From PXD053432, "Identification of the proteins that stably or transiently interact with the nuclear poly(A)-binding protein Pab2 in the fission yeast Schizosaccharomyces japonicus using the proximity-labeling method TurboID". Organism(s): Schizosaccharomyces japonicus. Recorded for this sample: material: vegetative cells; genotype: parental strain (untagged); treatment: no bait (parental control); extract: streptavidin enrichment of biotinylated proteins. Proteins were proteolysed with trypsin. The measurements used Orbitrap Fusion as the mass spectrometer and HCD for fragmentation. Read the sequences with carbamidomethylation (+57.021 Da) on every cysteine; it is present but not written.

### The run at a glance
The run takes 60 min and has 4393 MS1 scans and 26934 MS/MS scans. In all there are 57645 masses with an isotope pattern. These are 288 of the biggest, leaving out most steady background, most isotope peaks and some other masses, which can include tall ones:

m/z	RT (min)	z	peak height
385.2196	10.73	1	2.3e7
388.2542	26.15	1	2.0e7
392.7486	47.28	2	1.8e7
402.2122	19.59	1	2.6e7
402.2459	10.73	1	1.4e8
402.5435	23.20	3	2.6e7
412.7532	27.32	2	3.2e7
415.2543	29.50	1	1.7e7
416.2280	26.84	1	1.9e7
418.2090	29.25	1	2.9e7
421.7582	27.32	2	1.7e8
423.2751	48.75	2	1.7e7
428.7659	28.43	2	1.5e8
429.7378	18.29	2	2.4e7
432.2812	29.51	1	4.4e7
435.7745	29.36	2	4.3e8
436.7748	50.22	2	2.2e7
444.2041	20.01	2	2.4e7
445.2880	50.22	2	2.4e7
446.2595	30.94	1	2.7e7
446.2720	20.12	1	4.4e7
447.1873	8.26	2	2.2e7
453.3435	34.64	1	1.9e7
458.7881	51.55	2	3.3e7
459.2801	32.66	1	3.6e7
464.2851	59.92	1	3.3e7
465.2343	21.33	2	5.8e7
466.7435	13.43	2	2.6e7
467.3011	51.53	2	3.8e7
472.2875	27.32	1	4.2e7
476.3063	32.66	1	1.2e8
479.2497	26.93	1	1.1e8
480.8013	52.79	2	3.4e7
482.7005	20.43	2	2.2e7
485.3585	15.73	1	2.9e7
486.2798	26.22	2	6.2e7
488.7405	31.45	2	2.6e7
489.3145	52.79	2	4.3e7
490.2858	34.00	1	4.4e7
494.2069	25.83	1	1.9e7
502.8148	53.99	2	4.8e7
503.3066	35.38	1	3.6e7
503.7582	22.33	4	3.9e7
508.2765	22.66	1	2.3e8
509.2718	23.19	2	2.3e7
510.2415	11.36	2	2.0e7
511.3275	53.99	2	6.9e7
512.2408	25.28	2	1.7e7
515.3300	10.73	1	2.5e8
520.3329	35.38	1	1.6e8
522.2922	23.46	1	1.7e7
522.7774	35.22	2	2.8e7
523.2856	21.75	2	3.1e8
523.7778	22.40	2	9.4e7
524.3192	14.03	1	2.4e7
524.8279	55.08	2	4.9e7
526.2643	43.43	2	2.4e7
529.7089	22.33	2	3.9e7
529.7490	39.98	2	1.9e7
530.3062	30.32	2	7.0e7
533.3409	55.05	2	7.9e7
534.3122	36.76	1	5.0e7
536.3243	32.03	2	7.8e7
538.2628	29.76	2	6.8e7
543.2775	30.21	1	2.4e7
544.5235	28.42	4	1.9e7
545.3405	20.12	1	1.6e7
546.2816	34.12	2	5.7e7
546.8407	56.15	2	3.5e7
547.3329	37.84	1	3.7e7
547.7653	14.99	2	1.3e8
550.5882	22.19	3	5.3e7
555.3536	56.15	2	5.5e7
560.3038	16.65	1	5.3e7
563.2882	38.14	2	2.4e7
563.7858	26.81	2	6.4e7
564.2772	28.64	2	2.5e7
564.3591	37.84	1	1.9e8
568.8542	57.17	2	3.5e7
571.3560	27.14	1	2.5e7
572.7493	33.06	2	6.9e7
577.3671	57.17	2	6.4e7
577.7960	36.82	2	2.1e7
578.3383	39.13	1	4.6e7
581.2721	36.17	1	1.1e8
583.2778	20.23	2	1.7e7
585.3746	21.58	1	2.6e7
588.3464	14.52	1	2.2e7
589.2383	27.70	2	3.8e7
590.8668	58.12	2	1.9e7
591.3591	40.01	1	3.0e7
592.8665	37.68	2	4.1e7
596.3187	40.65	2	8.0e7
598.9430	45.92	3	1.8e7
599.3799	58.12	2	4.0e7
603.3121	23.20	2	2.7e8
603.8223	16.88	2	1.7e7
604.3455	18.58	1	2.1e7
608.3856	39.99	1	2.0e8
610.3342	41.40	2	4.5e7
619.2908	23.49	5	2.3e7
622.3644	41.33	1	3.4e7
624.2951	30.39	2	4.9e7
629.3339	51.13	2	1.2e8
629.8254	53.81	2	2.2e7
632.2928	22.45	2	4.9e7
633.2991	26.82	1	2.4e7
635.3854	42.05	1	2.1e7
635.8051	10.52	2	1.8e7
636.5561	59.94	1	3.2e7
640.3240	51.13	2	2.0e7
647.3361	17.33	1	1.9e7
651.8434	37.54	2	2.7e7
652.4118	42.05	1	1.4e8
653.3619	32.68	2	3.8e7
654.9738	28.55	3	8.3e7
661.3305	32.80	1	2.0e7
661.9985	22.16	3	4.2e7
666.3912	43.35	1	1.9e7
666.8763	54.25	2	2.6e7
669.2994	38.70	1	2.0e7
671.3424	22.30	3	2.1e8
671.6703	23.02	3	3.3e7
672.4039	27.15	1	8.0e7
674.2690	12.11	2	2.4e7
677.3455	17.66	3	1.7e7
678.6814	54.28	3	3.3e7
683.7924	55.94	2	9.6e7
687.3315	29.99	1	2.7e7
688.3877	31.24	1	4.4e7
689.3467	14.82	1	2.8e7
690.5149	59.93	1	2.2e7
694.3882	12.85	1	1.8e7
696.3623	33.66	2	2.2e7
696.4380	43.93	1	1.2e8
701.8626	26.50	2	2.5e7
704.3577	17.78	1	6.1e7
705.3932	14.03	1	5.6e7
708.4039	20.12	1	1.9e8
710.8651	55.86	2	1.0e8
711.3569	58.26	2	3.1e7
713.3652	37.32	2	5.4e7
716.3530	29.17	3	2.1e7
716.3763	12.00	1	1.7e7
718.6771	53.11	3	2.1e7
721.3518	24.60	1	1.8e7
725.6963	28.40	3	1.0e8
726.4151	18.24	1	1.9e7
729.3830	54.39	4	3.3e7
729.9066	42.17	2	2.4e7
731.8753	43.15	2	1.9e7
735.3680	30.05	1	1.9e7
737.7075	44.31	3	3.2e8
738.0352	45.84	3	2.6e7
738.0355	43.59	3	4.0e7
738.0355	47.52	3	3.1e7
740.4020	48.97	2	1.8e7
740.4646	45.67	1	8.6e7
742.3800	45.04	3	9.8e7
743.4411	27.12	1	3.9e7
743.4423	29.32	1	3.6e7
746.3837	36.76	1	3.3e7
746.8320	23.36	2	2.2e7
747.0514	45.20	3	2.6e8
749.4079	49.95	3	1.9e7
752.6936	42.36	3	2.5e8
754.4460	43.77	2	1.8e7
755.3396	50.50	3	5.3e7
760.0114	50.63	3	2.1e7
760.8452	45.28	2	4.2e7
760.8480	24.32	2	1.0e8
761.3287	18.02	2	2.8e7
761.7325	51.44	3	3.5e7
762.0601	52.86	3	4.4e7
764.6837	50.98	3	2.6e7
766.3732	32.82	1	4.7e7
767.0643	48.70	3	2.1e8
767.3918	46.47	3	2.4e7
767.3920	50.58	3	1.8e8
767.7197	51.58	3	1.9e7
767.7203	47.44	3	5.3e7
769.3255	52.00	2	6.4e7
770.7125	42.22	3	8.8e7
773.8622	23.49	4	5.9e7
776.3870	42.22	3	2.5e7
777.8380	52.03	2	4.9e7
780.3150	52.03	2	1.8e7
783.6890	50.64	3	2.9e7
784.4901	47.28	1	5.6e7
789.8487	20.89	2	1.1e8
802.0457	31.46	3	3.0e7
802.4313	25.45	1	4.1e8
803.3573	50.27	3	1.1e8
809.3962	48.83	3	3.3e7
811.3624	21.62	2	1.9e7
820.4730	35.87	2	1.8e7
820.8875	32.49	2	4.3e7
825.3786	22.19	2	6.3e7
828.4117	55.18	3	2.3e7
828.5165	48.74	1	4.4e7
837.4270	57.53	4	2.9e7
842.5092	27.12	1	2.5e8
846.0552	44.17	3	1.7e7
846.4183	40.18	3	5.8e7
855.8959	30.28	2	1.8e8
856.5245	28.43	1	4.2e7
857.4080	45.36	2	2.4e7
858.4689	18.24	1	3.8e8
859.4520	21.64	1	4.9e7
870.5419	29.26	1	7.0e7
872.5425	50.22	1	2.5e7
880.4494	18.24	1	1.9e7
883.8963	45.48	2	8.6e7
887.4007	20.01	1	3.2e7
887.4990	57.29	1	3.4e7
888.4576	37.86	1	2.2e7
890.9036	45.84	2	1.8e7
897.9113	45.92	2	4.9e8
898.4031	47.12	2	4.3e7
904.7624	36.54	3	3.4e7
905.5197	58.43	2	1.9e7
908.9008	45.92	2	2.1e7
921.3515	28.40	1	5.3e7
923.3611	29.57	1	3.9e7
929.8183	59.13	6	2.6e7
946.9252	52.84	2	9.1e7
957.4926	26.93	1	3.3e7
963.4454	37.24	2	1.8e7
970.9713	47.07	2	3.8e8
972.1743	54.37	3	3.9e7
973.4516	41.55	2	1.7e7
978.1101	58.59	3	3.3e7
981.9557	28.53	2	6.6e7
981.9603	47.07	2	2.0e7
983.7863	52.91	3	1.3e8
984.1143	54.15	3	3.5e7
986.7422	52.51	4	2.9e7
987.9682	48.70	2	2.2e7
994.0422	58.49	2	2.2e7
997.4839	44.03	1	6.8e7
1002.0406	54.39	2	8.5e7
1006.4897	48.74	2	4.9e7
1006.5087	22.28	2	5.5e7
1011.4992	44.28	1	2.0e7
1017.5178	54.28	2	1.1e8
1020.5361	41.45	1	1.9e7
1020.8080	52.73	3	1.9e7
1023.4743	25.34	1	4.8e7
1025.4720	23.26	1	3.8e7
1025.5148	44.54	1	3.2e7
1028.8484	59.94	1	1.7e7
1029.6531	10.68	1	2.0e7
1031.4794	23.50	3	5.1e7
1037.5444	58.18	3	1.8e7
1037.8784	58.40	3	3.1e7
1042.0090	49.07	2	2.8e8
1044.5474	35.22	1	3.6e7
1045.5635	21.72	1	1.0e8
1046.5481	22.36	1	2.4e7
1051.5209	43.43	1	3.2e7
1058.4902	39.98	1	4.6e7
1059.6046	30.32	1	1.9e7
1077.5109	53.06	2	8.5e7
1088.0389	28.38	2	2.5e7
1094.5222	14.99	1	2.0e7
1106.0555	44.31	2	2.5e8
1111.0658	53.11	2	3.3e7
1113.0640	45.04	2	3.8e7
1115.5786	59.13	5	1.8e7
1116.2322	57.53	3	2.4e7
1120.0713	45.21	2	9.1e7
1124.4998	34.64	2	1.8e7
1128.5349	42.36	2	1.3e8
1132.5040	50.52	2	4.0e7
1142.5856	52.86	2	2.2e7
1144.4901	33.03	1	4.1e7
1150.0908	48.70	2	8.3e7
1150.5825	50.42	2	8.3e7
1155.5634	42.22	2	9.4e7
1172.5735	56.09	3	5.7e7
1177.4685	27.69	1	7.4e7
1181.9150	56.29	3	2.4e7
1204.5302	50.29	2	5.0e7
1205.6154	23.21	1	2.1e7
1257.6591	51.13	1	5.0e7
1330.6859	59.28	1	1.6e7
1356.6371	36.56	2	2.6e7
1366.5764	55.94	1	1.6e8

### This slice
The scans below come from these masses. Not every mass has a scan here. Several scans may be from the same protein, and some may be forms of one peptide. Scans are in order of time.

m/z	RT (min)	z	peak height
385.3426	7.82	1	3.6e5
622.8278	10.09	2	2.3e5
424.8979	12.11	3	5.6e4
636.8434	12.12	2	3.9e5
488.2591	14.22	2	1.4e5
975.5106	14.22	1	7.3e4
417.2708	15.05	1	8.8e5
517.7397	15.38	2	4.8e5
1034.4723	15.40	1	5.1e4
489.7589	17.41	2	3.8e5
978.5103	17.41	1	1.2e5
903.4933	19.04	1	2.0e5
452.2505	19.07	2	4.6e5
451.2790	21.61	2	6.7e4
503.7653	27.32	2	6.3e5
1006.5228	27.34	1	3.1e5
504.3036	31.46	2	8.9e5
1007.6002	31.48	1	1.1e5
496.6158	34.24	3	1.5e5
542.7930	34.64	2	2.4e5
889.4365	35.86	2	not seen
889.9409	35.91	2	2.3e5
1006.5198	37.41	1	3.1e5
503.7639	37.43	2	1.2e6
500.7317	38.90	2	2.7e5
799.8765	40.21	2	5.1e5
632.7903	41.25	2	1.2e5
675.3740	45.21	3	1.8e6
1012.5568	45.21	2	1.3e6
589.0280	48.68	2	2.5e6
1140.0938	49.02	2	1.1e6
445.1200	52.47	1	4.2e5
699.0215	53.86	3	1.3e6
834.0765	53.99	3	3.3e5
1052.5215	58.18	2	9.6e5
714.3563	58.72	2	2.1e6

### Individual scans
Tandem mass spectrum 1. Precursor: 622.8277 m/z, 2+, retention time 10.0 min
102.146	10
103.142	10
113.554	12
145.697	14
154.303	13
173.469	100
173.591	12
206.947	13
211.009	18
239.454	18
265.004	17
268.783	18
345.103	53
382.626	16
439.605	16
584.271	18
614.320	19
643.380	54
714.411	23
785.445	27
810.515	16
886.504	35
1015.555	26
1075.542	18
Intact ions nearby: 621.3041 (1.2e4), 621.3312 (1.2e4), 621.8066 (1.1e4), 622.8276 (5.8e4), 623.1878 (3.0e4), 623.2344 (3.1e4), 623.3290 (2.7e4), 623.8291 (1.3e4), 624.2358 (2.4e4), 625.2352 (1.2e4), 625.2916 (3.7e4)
Candidates, best first:
#1 SAAETAAPSKPSK: probable, 90%
Marked peaks: [(584.27, "b7-H2O+"), (614.32, "precursor-NH3++"), (643.38, "y6+"), (714.41, "y7+"), (785.45, "y8+"), (886.50, "y9+"), (1015.56, "y10+")]

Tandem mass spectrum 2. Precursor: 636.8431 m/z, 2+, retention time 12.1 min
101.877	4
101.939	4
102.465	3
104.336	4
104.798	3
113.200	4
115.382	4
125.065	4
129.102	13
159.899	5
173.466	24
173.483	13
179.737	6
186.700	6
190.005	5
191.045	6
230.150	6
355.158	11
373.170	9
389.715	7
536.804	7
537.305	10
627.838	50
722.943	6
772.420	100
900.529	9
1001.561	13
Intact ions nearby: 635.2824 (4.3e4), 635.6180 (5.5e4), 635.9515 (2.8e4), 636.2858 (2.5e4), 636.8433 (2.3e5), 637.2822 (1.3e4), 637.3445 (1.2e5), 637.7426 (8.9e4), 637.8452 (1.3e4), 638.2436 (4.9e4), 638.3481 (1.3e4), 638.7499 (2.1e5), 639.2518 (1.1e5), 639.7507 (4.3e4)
Candidates, best first:
#1 EAATKPVAEAASK: probable, 90%
Marked peaks: [(129.10, "y1-H2O+"), (230.15, "int. TK"), (355.16, "b4-H2O+"), (373.17, "b4+"), (536.80, "y11++"), (537.31, "y11++ M+1"), (627.84, "precursor-H2O++"), (772.42, "y8+"), (1001.56, "y10+")]

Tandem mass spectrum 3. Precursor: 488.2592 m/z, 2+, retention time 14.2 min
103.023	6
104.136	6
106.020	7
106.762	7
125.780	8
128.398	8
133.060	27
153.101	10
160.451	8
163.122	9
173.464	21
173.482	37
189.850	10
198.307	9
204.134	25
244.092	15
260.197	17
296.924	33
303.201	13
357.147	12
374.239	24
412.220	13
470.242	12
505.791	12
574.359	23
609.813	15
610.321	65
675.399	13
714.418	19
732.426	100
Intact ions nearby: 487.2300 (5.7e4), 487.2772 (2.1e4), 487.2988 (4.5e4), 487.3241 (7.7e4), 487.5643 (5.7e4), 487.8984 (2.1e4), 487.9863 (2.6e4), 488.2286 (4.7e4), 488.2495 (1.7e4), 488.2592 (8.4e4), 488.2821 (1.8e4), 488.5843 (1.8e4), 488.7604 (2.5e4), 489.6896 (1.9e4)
Candidates, best first:
#1 DQGTTVAVGK: secure, 99%
Marked peaks: [(204.13, "y2+"), (244.09, "b2+"), (303.20, "y3+"), (374.24, "y4+"), (574.36, "y6+"), (675.40, "y7+"), (714.42, "y8-H2O+"), (732.43, "y8+")]

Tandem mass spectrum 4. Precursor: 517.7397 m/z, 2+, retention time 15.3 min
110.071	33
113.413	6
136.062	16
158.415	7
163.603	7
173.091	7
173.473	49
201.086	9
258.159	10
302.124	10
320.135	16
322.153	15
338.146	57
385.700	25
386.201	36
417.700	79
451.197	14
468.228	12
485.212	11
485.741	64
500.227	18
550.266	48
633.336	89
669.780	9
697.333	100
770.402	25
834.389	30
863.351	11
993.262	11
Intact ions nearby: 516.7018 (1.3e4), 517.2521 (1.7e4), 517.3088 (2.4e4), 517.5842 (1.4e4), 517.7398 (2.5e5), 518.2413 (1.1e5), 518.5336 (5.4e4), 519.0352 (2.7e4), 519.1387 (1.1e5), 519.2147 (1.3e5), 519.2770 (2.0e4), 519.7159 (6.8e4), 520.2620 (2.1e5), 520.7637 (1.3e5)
Candidates, best first:
#1 AEHFVEM[Oxidation]R: secure, 99%
Marked peaks: [(110.07, "imm. H"), (173.09, "a2+"), (201.09, "b2+"), (320.14, "b3-H2O+"), (322.15, "y2+"), (338.15, "b3+"), (385.70, "y6-CH4SO++"), (417.70, "y6++"), (451.20, "y3+"), (485.21, "b4+"), (485.74, "precursor-CH4SO++"), (550.27, "y4+"), (633.34, "y5-CH4SO+"), (697.33, "y5+"), (834.39, "y6+")]

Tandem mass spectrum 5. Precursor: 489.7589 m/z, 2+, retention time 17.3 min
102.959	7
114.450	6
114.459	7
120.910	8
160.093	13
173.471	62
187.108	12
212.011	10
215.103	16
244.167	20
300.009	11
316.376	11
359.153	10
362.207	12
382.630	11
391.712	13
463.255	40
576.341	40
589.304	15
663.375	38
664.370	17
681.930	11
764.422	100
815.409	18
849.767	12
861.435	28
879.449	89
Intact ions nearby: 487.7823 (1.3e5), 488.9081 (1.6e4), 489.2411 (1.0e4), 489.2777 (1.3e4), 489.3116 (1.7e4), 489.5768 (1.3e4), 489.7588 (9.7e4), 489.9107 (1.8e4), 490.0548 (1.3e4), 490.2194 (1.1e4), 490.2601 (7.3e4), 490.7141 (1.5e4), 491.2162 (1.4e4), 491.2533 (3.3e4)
Candidates, best first:
#1 VDTSLTGTGK: secure, 99%
Marked peaks: [(187.11, "a2+"), (215.10, "b2+"), (362.21, "y4+"), (463.26, "y5+"), (576.34, "y6+"), (663.38, "y7+"), (764.42, "y8+"), (861.44, "y9-H2O+"), (879.45, "y9+")]

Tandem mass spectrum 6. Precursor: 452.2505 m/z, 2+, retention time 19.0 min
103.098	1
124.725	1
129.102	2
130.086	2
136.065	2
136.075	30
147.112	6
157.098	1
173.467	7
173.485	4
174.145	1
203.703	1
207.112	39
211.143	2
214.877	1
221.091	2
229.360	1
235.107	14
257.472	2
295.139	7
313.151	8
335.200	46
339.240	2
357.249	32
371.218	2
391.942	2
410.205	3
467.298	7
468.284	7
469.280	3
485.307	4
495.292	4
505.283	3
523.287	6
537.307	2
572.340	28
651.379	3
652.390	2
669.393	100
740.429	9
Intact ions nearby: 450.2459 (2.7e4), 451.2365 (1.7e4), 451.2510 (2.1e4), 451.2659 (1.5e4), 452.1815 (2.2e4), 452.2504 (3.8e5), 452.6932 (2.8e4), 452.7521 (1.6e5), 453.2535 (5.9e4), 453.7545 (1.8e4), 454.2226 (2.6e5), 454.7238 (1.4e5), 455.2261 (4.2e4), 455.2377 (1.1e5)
Candidates, best first:
#1 YAPSQPLK: secure, 99%
Marked peaks: [(129.10, "y1-H2O+"), (130.09, "y1-NH3+"), (136.08, "imm. Y"), (147.11, "y1+"), (207.11, "a2+"), (211.14, "int. PL"), (235.11, "b2+"), (295.14, "int. PSQ-H2O"), (313.15, "int. PSQ"), (335.20, "y6++"), (339.24, "y3-H2O+"), (357.25, "y3+"), (410.21, "int. PSQP"), (467.30, "y4-H2O+"), (468.28, "y4-NH3+"), (485.31, "y4+"), (523.29, "int. PSQPL"), (572.34, "y5+"), (651.38, "y6-H2O+"), (669.39, "y6+"), (740.43, "y7+")]

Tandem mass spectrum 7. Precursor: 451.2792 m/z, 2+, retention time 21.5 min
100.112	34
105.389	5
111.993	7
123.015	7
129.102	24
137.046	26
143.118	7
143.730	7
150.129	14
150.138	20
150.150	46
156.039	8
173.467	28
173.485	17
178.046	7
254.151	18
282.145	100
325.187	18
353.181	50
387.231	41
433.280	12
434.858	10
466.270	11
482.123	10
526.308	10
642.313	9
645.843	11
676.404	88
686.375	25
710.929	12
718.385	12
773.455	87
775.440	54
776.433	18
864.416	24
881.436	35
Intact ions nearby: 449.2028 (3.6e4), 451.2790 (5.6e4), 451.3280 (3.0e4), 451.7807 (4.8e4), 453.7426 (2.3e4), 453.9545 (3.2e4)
Candidates, best first:
#1 KPPLFATK: probable, 90%
Marked peaks: [(129.10, "y1-H2O+"), (387.23, "y7++"), (466.27, "y4+"), (676.40, "y6+"), (773.46, "y7+")]

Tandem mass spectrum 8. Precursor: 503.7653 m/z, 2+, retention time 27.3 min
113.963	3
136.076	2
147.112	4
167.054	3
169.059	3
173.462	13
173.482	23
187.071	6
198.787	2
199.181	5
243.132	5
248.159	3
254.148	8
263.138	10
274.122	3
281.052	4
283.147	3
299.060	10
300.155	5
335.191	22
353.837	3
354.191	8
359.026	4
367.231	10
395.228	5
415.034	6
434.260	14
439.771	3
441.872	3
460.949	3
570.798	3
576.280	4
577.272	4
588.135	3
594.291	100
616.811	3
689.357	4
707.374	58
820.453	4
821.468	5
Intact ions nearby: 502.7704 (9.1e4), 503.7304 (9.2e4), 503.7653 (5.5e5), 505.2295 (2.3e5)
Candidates, best first:
#1 EGIICVSTK: secure, 99%
Marked peaks: [(147.11, "y1+"), (169.06, "b2-H2O+"), (187.07, "b2+"), (248.16, "y2+"), (274.12, "int. IC"), (300.16, "b3+"), (335.19, "y3+"), (354.19, "y6++"), (395.23, "b4-H2O+"), (434.26, "y4+"), (576.28, "y5-H2O+"), (594.29, "y5+"), (689.36, "y6-H2O+"), (707.37, "y6+"), (820.45, "y7+")]

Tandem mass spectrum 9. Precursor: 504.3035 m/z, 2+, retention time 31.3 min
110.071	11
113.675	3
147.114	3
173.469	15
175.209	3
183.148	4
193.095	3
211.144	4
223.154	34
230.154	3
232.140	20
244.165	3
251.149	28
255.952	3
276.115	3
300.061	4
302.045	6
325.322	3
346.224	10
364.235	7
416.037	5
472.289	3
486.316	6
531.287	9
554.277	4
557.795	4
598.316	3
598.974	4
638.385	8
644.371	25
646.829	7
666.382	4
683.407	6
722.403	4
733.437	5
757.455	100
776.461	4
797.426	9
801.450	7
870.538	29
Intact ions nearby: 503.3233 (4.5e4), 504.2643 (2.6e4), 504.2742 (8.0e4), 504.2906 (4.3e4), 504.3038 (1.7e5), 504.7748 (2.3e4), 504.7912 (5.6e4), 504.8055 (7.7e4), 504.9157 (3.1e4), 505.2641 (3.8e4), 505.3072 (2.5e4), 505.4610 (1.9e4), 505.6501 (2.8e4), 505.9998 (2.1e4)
Candidates, best first:
#1 HIILLADGR: secure, 99%
Marked peaks: [(110.07, "imm. H"), (223.15, "a2+"), (230.15, "b4-H2O++"), (232.14, "y2+"), (251.15, "b2+"), (346.22, "b3-H2O+"), (364.24, "b3+"), (531.29, "y5+"), (644.37, "y6+"), (757.46, "y7+"), (776.46, "b7+"), (870.54, "y8+")]

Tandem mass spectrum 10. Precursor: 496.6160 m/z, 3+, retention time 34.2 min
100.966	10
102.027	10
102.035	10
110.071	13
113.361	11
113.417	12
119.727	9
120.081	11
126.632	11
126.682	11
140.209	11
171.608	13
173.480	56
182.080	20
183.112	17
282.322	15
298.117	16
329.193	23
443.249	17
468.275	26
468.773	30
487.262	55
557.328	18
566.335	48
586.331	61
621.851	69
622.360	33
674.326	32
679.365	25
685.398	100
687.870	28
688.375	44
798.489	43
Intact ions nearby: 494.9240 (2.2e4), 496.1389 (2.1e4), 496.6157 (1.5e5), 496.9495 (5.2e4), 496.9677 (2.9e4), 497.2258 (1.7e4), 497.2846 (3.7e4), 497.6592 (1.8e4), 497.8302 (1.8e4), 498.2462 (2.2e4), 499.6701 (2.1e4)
Candidates, best first:
#1 LNEPVHIVVGTPGR: secure, 99%
Marked peaks: [(110.07, "imm. H"), (329.19, "y3+"), (443.25, "b8-NH3++"), (468.28, "y9++"), (468.77, "y9++ M+1"), (487.26, "y5+"), (557.33, "y11-H2O++"), (566.34, "y11++"), (586.33, "y6+"), (621.85, "y12-H2O++"), (679.37, "y13-NH3++"), (685.40, "y7+"), (798.49, "y8+")]

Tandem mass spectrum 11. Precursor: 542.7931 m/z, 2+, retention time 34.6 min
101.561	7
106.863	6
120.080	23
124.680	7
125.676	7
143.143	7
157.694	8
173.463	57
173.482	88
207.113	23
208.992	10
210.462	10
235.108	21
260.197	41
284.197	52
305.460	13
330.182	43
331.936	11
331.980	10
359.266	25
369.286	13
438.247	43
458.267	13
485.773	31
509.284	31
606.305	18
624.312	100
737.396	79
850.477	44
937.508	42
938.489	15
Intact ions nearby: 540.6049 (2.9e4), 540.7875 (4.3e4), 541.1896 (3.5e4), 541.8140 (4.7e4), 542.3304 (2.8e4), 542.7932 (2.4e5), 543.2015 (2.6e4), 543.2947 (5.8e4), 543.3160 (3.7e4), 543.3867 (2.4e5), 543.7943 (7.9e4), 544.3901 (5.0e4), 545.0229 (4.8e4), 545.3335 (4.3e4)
Candidates, best first:
#1 FSLLDAPGHK: secure, 99%
Marked peaks: [(120.08, "imm. F"), (207.11, "a2+"), (235.11, "b2+"), (330.18, "b3-H2O+"), (438.25, "y4+"), (509.28, "y5+"), (606.31, "y6-H2O+"), (624.31, "y6+"), (737.40, "y7+"), (850.48, "y8+"), (937.51, "y9+")]

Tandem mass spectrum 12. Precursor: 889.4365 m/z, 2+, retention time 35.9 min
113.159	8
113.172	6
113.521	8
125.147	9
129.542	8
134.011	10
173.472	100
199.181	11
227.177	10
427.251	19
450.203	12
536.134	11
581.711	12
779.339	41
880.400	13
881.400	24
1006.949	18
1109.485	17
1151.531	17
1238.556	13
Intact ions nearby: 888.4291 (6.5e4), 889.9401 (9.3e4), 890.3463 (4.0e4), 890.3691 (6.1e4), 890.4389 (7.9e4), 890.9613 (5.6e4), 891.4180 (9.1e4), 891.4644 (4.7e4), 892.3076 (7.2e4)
Candidates, best first:
#1 IIAELETQTPVCM[Oxidation]EK: probable, 90%
Marked peaks: [(199.18, "a2+"), (227.18, "b2+"), (427.25, "b4+"), (779.34, "y6+"), (880.40, "y7+"), (1109.49, "y9+"), (1238.56, "y10+")]

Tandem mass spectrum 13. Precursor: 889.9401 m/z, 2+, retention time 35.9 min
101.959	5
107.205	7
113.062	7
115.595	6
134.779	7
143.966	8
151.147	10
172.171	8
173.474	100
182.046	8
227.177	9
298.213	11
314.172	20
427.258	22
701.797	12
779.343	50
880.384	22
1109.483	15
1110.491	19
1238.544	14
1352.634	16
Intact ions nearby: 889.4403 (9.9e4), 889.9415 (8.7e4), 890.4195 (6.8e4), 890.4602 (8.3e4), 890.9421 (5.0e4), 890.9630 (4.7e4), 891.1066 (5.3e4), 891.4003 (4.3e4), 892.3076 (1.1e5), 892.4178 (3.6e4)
Candidates, best first:
#1 IIAELETQTPVCM[Oxidation]EK with an M+1 precursor: secure, 99%
Marked peaks: [(227.18, "b2+"), (298.21, "b3+"), (314.17, "int. IAE"), (427.26, "b4+"), (779.34, "y6+"), (880.38, "y7+"), (1109.48, "y9+"), (1110.49, "y9+ M+1"), (1238.54, "y10+")]

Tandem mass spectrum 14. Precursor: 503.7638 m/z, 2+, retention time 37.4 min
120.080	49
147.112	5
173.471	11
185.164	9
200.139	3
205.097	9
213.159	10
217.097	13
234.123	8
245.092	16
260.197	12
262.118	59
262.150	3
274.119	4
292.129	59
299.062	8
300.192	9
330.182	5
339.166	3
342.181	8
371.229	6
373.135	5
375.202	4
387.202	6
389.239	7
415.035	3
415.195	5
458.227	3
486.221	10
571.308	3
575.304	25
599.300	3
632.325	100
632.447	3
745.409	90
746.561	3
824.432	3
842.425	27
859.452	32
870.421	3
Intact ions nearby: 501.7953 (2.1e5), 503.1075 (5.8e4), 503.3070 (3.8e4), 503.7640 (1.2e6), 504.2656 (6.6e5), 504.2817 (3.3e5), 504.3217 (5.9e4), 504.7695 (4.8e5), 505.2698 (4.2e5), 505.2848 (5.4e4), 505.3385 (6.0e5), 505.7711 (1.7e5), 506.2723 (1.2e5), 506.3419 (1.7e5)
Candidates, best first:
#1 FNLGADELK: secure, 99%
Marked peaks: [(120.08, "imm. F"), (147.11, "y1+"), (234.12, "a2+"), (245.09, "b2-NH3+"), (260.20, "y2+"), (262.12, "b2+"), (371.23, "y3-H2O+"), (373.14, "int. GADE"), (375.20, "b3+"), (389.24, "y3+"), (415.20, "b4-NH3+"), (575.30, "y5+"), (632.33, "y6+"), (745.41, "y7+"), (842.43, "y8-NH3+"), (859.45, "y8+")]

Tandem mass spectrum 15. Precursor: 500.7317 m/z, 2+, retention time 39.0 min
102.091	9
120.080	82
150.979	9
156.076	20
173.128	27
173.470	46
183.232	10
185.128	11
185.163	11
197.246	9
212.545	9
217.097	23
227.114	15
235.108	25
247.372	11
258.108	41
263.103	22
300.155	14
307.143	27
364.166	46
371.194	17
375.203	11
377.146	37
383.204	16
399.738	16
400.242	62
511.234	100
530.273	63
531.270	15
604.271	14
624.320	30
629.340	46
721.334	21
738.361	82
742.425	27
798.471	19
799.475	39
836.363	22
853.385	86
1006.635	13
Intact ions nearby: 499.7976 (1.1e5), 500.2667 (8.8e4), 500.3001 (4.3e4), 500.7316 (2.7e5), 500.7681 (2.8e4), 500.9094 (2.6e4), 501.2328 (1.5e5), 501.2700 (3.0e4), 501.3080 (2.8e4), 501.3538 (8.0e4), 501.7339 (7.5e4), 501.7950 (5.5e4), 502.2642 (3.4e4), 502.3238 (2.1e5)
Candidates, best first:
#1 FDNLFGCK: secure, 99%
Marked peaks: [(120.08, "imm. F"), (235.11, "a2+"), (263.10, "b2+"), (307.14, "y2+"), (364.17, "y3+"), (375.20, "int. NLF"), (377.15, "b3+"), (511.23, "y4+"), (624.32, "y5+"), (721.33, "y6-NH3+"), (738.36, "y6+"), (836.36, "y7-NH3+"), (853.39, "y7+")]

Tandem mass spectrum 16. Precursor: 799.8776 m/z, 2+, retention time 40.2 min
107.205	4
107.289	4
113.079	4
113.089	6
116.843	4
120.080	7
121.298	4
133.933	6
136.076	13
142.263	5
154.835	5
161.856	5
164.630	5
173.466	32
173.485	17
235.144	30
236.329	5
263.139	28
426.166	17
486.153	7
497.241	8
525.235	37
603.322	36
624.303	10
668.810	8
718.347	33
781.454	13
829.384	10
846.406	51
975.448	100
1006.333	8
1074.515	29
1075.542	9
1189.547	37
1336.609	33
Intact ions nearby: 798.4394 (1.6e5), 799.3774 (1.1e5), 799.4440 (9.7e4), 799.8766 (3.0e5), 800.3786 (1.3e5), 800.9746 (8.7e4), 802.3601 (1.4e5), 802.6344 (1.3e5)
Candidates, best first:
#1 VYFDVEQDGNSLGR: secure, 99%
Marked peaks: [(120.08, "imm. F"), (136.08, "imm. Y"), (235.14, "a2+"), (263.14, "b2+"), (426.17, "int. YFD"), (497.24, "a4+"), (525.24, "b4+"), (603.32, "y6+"), (624.30, "b5+"), (668.81, "y12++"), (718.35, "y7+"), (829.38, "y8-NH3+"), (846.41, "y8+"), (975.45, "y9+"), (1074.52, "y10+"), (1189.55, "y11+"), (1336.61, "y12+")]

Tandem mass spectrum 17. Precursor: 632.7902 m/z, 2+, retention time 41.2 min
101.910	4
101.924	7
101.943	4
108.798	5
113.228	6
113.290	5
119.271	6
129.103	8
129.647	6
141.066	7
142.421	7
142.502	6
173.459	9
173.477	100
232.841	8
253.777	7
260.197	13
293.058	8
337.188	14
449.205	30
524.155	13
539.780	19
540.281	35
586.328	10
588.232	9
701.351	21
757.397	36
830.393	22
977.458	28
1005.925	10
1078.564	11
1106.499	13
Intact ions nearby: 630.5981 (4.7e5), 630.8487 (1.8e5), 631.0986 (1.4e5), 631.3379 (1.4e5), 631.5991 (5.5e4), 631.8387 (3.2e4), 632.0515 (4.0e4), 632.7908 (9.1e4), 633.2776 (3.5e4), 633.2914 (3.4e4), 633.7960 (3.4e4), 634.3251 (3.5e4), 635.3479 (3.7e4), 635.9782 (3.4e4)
Candidates, best first:
#1 GTEFEDYYLK: secure, 99%
Marked peaks: [(129.10, "y1-H2O+"), (141.07, "b2-H2O+"), (260.20, "y2+"), (586.33, "y4+"), (701.35, "y5+"), (830.39, "y6+"), (977.46, "y7+"), (1106.50, "y8+")]

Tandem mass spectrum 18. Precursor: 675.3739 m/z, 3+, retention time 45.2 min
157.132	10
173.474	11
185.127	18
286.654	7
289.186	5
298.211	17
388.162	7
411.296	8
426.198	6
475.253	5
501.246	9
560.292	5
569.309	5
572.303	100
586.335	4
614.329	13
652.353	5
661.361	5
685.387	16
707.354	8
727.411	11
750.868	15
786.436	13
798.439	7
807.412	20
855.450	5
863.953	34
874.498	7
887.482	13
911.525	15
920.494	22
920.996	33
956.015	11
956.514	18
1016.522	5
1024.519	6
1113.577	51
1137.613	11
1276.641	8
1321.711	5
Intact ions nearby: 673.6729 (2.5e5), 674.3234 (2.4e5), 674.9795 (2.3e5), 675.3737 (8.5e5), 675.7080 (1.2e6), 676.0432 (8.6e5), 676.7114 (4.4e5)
Candidates, best first:
#1 LAILISHYPETTLPGEAAK: secure, 99%
Marked peaks: [(157.13, "a2+"), (185.13, "b2+"), (286.65, "y6++"), (289.19, "y3+"), (298.21, "b3+"), (388.16, "int. SHY"), (411.30, "b4+"), (426.20, "int. PGEAA"), (475.25, "y5+"), (501.25, "int. ISHY"), (572.30, "y6+"), (661.36, "b12-H2O++"), (685.39, "y7+"), (707.35, "y13++"), (750.87, "y14++"), (786.44, "y8+"), (807.41, "y15++"), (863.95, "y16++"), (887.48, "y9+"), (911.53, "b8+"), (920.49, "y17++"), (921.00, "y17++ M+1"), (956.02, "y18++"), (956.51, "y18++ M+1"), (1016.52, "y10+"), (1113.58, "y11+"), (1276.64, "y12+"), (1321.71, "b12-H2O+")]

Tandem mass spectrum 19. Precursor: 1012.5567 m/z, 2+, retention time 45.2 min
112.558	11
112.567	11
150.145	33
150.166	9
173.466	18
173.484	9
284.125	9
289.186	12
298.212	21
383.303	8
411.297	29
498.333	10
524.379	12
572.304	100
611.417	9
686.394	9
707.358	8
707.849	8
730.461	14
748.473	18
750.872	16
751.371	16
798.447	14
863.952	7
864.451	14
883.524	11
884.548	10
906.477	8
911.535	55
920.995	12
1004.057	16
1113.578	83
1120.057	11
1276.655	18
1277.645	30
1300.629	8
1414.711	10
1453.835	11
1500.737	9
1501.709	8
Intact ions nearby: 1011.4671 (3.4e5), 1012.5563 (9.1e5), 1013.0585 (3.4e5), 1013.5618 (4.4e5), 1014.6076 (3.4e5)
Same neutral mass as scan 18, in a different charge state and at about the same time. Shared peaks include scan 18's b8+, y3+, y6+, y11+, y12+, y13++, y14++ and y16++.
Candidates, best first:
#1 LAILISHYPETTLPGEAAK: probable, 90%
Marked peaks: [(284.13, "int. PGE"), (289.19, "y3+"), (298.21, "b3+"), (383.30, "a4+"), (411.30, "b4+"), (524.38, "b5+"), (572.30, "y6+"), (611.42, "b6+"), (707.36, "y13++"), (730.46, "b7-H2O+"), (748.47, "b7+"), (750.87, "y14++"), (751.37, "y14++ M+1"), (863.95, "y16++"), (864.45, "y16++ M+1"), (911.54, "b8+"), (1004.06, "precursor-NH3++"), (1113.58, "y11+"), (1276.66, "y12+"), (1500.74, "y14+")]

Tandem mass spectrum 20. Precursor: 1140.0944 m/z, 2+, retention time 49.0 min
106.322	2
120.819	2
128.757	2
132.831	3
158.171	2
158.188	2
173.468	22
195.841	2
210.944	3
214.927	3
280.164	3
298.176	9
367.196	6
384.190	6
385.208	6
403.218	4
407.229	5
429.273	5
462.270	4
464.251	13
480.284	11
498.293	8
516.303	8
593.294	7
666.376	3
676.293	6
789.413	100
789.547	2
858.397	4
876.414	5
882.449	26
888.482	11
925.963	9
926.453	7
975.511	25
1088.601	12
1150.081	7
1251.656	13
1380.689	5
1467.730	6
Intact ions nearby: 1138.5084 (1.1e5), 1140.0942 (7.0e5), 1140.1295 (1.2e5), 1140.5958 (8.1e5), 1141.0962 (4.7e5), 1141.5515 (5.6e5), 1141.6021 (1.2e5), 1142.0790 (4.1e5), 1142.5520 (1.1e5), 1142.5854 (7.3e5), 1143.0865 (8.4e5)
Candidates, best first:
#1 LTTLSPAQSEYLSVPVEGPYK: secure, 99%
Marked peaks: [(298.18, "b3-H2O+"), (384.19, "int. SPAQ"), (403.22, "int. TTLS"), (407.23, "y3+"), (429.27, "b4+"), (464.25, "y4+"), (498.29, "b5-H2O+"), (516.30, "b5+"), (593.29, "y5+"), (666.38, "b7-H2O+"), (676.29, "int. PAQSEY"), (789.41, "y7+"), (882.45, "y16++"), (888.48, "y8+"), (925.96, "y17++"), (975.51, "y9+"), (1088.60, "y10+"), (1251.66, "y11+"), (1380.69, "y12+"), (1467.73, "y13+")]

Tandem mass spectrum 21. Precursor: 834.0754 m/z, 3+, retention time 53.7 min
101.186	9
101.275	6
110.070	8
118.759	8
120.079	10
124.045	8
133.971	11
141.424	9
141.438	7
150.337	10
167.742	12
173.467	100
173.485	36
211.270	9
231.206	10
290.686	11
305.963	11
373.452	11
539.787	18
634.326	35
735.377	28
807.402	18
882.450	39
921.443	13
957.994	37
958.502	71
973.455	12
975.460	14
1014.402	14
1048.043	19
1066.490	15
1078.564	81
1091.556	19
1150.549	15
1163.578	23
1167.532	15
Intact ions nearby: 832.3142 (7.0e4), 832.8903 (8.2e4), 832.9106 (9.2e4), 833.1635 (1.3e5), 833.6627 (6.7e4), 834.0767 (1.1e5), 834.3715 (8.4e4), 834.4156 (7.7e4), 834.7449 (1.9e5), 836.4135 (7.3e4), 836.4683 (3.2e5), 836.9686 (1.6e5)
Candidates, best first:
#1 APSFSPSASSFTPSAPVFTPSFQR: probable, 90%
Marked peaks: [(120.08, "imm. F"), (539.79, "y9++"), (634.33, "y5+"), (735.38, "y6+"), (882.45, "y7+"), (1066.49, "b11+"), (1078.56, "y9+"), (1167.53, "b12+")]

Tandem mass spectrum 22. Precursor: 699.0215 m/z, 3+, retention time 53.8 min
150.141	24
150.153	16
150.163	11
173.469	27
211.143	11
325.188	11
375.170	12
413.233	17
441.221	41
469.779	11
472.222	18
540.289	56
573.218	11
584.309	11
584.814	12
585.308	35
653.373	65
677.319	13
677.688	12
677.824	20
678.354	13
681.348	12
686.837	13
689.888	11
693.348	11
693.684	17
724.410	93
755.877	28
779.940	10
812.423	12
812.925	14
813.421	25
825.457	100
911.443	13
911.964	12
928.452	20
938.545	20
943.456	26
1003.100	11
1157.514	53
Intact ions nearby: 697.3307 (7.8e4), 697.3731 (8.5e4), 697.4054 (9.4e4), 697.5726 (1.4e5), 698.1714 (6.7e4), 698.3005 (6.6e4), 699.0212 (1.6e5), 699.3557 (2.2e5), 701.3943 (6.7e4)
Candidates, best first:
#1 PLNM[Oxidation]ILDDGGDLTALVHER: secure, 99%
Marked peaks: [(211.14, "b2+"), (325.19, "b3+"), (375.17, "int. LNM[Oxidation]"), (413.23, "y7++"), (441.22, "y3+"), (469.78, "y8++"), (472.22, "b4+"), (540.29, "y4+"), (584.31, "y11++"), (584.81, "y11++ M+1"), (585.31, "b5+"), (653.37, "y5+"), (677.69, "precursor-CH4SO+++"), (693.35, "precursor-NH3+++"), (693.68, "precursor-NH3+++ M+1"), (724.41, "y6+"), (755.88, "y14++"), (812.42, "y15++"), (812.93, "y15++ M+1"), (813.42, "b7+"), (825.46, "y7+"), (928.45, "b8+"), (938.55, "y8+"), (1157.51, "b11+")]

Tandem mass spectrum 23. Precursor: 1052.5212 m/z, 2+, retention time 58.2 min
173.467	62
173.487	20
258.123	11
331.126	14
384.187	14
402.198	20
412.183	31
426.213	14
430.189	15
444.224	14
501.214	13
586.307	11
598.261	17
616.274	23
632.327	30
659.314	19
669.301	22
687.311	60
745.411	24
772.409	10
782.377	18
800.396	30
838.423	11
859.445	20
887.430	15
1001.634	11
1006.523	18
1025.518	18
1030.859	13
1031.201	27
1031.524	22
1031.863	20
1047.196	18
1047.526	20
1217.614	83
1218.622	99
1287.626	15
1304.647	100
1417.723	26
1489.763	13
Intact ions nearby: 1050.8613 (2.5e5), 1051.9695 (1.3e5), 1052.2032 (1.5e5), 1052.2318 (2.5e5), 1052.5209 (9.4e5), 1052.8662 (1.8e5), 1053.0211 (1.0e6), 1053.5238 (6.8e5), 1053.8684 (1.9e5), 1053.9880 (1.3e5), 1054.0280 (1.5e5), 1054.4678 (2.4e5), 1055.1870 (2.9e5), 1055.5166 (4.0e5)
Against scan 14, this peptide measures about 1097.51 Da heavier. Recurring here: scan 14's y6+, y7+ and y8+.
Candidates, best first:
#1 AGDSVWAISPNFNLGADELK: secure, 99%
Marked peaks: [(258.12, "int. WA"), (331.13, "b4+"), (402.20, "a5+"), (412.18, "b5-H2O+"), (430.19, "b5+"), (444.22, "int. SVWA"), (598.26, "b6-H2O+"), (616.27, "b6+"), (632.33, "y6+"), (659.31, "a7+"), (669.30, "b7-H2O+"), (687.31, "b7+"), (745.41, "y7+"), (782.38, "b8-H2O+"), (800.40, "b8+"), (859.45, "y8+"), (887.43, "b9+"), (1006.52, "y9+"), (1217.61, "y11+"), (1218.62, "y11+ M+1"), (1287.63, "y12-NH3+"), (1304.65, "y12+"), (1417.72, "y13+")]

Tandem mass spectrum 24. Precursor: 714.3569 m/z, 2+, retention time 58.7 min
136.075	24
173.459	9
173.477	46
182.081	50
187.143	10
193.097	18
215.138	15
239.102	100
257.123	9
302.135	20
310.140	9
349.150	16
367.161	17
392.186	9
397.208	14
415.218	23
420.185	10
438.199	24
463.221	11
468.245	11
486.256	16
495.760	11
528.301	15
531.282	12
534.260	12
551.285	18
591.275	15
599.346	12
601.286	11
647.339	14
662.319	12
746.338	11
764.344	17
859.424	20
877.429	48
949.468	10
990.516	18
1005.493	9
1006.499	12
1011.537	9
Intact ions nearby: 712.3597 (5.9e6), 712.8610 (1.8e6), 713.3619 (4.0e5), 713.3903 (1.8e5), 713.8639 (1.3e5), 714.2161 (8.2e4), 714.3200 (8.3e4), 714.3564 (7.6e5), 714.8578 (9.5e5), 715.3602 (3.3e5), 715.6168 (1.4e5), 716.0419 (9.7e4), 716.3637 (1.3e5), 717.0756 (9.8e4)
Candidates, best first:
#1 ITEALADYLAGAGY: secure, 99%
Marked peaks: [(136.08, "imm. Y"), (182.08, "y1+"), (187.14, "a2+"), (215.14, "b2+"), (239.10, "y2+"), (257.12, "int. AGAG"), (302.14, "int. TEA"), (310.14, "y3+"), (349.15, "y4-H2O+"), (367.16, "y4+"), (397.21, "b4-H2O+"), (415.22, "b4+"), (438.20, "y5+"), (463.22, "int. LADY"), (528.30, "b5+"), (551.29, "y6+"), (599.35, "b6+"), (859.42, "b8-H2O+"), (877.43, "b8+"), (990.52, "b9+")]

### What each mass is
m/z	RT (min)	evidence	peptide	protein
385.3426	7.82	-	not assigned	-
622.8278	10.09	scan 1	SAAETAAPSKPSK	sup35
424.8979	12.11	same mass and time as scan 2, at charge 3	EAATKPVAEAASK	sup35
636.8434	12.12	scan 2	EAATKPVAEAASK	sup35
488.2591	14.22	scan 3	DQGTTVAVGK	sup35
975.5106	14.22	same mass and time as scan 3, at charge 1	DQGTTVAVGK	sup35
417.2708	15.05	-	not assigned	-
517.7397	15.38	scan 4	AEHFVEM[Oxidation]R	sah1
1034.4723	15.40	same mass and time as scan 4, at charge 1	AEHFVEM[Oxidation]R	sah1
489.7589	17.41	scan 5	VDTSLTGTGK	cdc3
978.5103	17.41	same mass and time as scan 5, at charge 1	VDTSLTGTGK	cdc3
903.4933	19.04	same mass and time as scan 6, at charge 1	YAPSQPLK	sah1
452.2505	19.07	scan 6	YAPSQPLK	sah1
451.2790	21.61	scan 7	KPPLFATK	sup35
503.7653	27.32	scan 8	EGIICVSTK	cdc3
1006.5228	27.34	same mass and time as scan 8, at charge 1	EGIICVSTK	cdc3
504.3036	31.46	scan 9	HIILLADGR	sah1
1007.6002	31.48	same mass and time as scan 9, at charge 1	HIILLADGR	sah1
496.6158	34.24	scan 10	LNEPVHIVVGTPGR	ste13
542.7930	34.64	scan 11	FSLLDAPGHK	sup35
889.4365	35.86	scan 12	IIAELETQTPVCM[Oxidation]EK	sup35
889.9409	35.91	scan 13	IIAELETQTPVCM[Oxidation]EK with an M+1 precursor	sup35
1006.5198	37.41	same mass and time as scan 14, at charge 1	FNLGADELK	cdc3
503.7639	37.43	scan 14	FNLGADELK	cdc3
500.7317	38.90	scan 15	FDNLFGCK	sah1
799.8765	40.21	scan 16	VYFDVEQDGNSLGR	cyp4
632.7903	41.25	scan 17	GTEFEDYYLK	ste13
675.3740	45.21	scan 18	LAILISHYPETTLPGEAAK	cdc3
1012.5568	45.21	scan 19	LAILISHYPETTLPGEAAK	cdc3
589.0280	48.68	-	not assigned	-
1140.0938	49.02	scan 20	LTTLSPAQSEYLSVPVEGPYK	sah1
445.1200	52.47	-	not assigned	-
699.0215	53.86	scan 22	PLNM[Oxidation]ILDDGGDLTALVHER	sah1
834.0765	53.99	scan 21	APSFSPSASSFTPSAPVFTPSFQR	sup35
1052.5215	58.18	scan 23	AGDSVWAISPNFNLGADELK	cdc3
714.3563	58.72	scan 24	ITEALADYLAGAGY	cdc3

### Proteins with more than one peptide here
- Scans 1, 2, 3, 7, 11, 12, 13 and 21: 7 peptides of Eukaryotic peptide chain release factor GTP-binding subunit (sup35, B6JYN0). These scans cover residues 27-50, 148-160, 197-209, 319-328, 609-616, 620-634 and 648-657 of its 663 residues.
- Scans 4, 6, 9, 15, 20 and 22: 6 peptides of Adenosylhomocysteinase (sah1, B6K4J5). These scans cover residues 38-45, 125-143, 190-197, 285-292, 336-344 and 407-427 of its 433 residues.
- Scans 5, 8, 14, 18, 19, 23 and 24: 6 peptides of Profilin (cdc3, B6K8A4). These scans cover residues 7-16, 26-45 and 86-127 of its 127 residues.
- Scans 10 and 17: 2 peptides of RNA helicase (ste13, B6K3H3). These scans cover residues 44-53 and 160-173 of its 498 residues.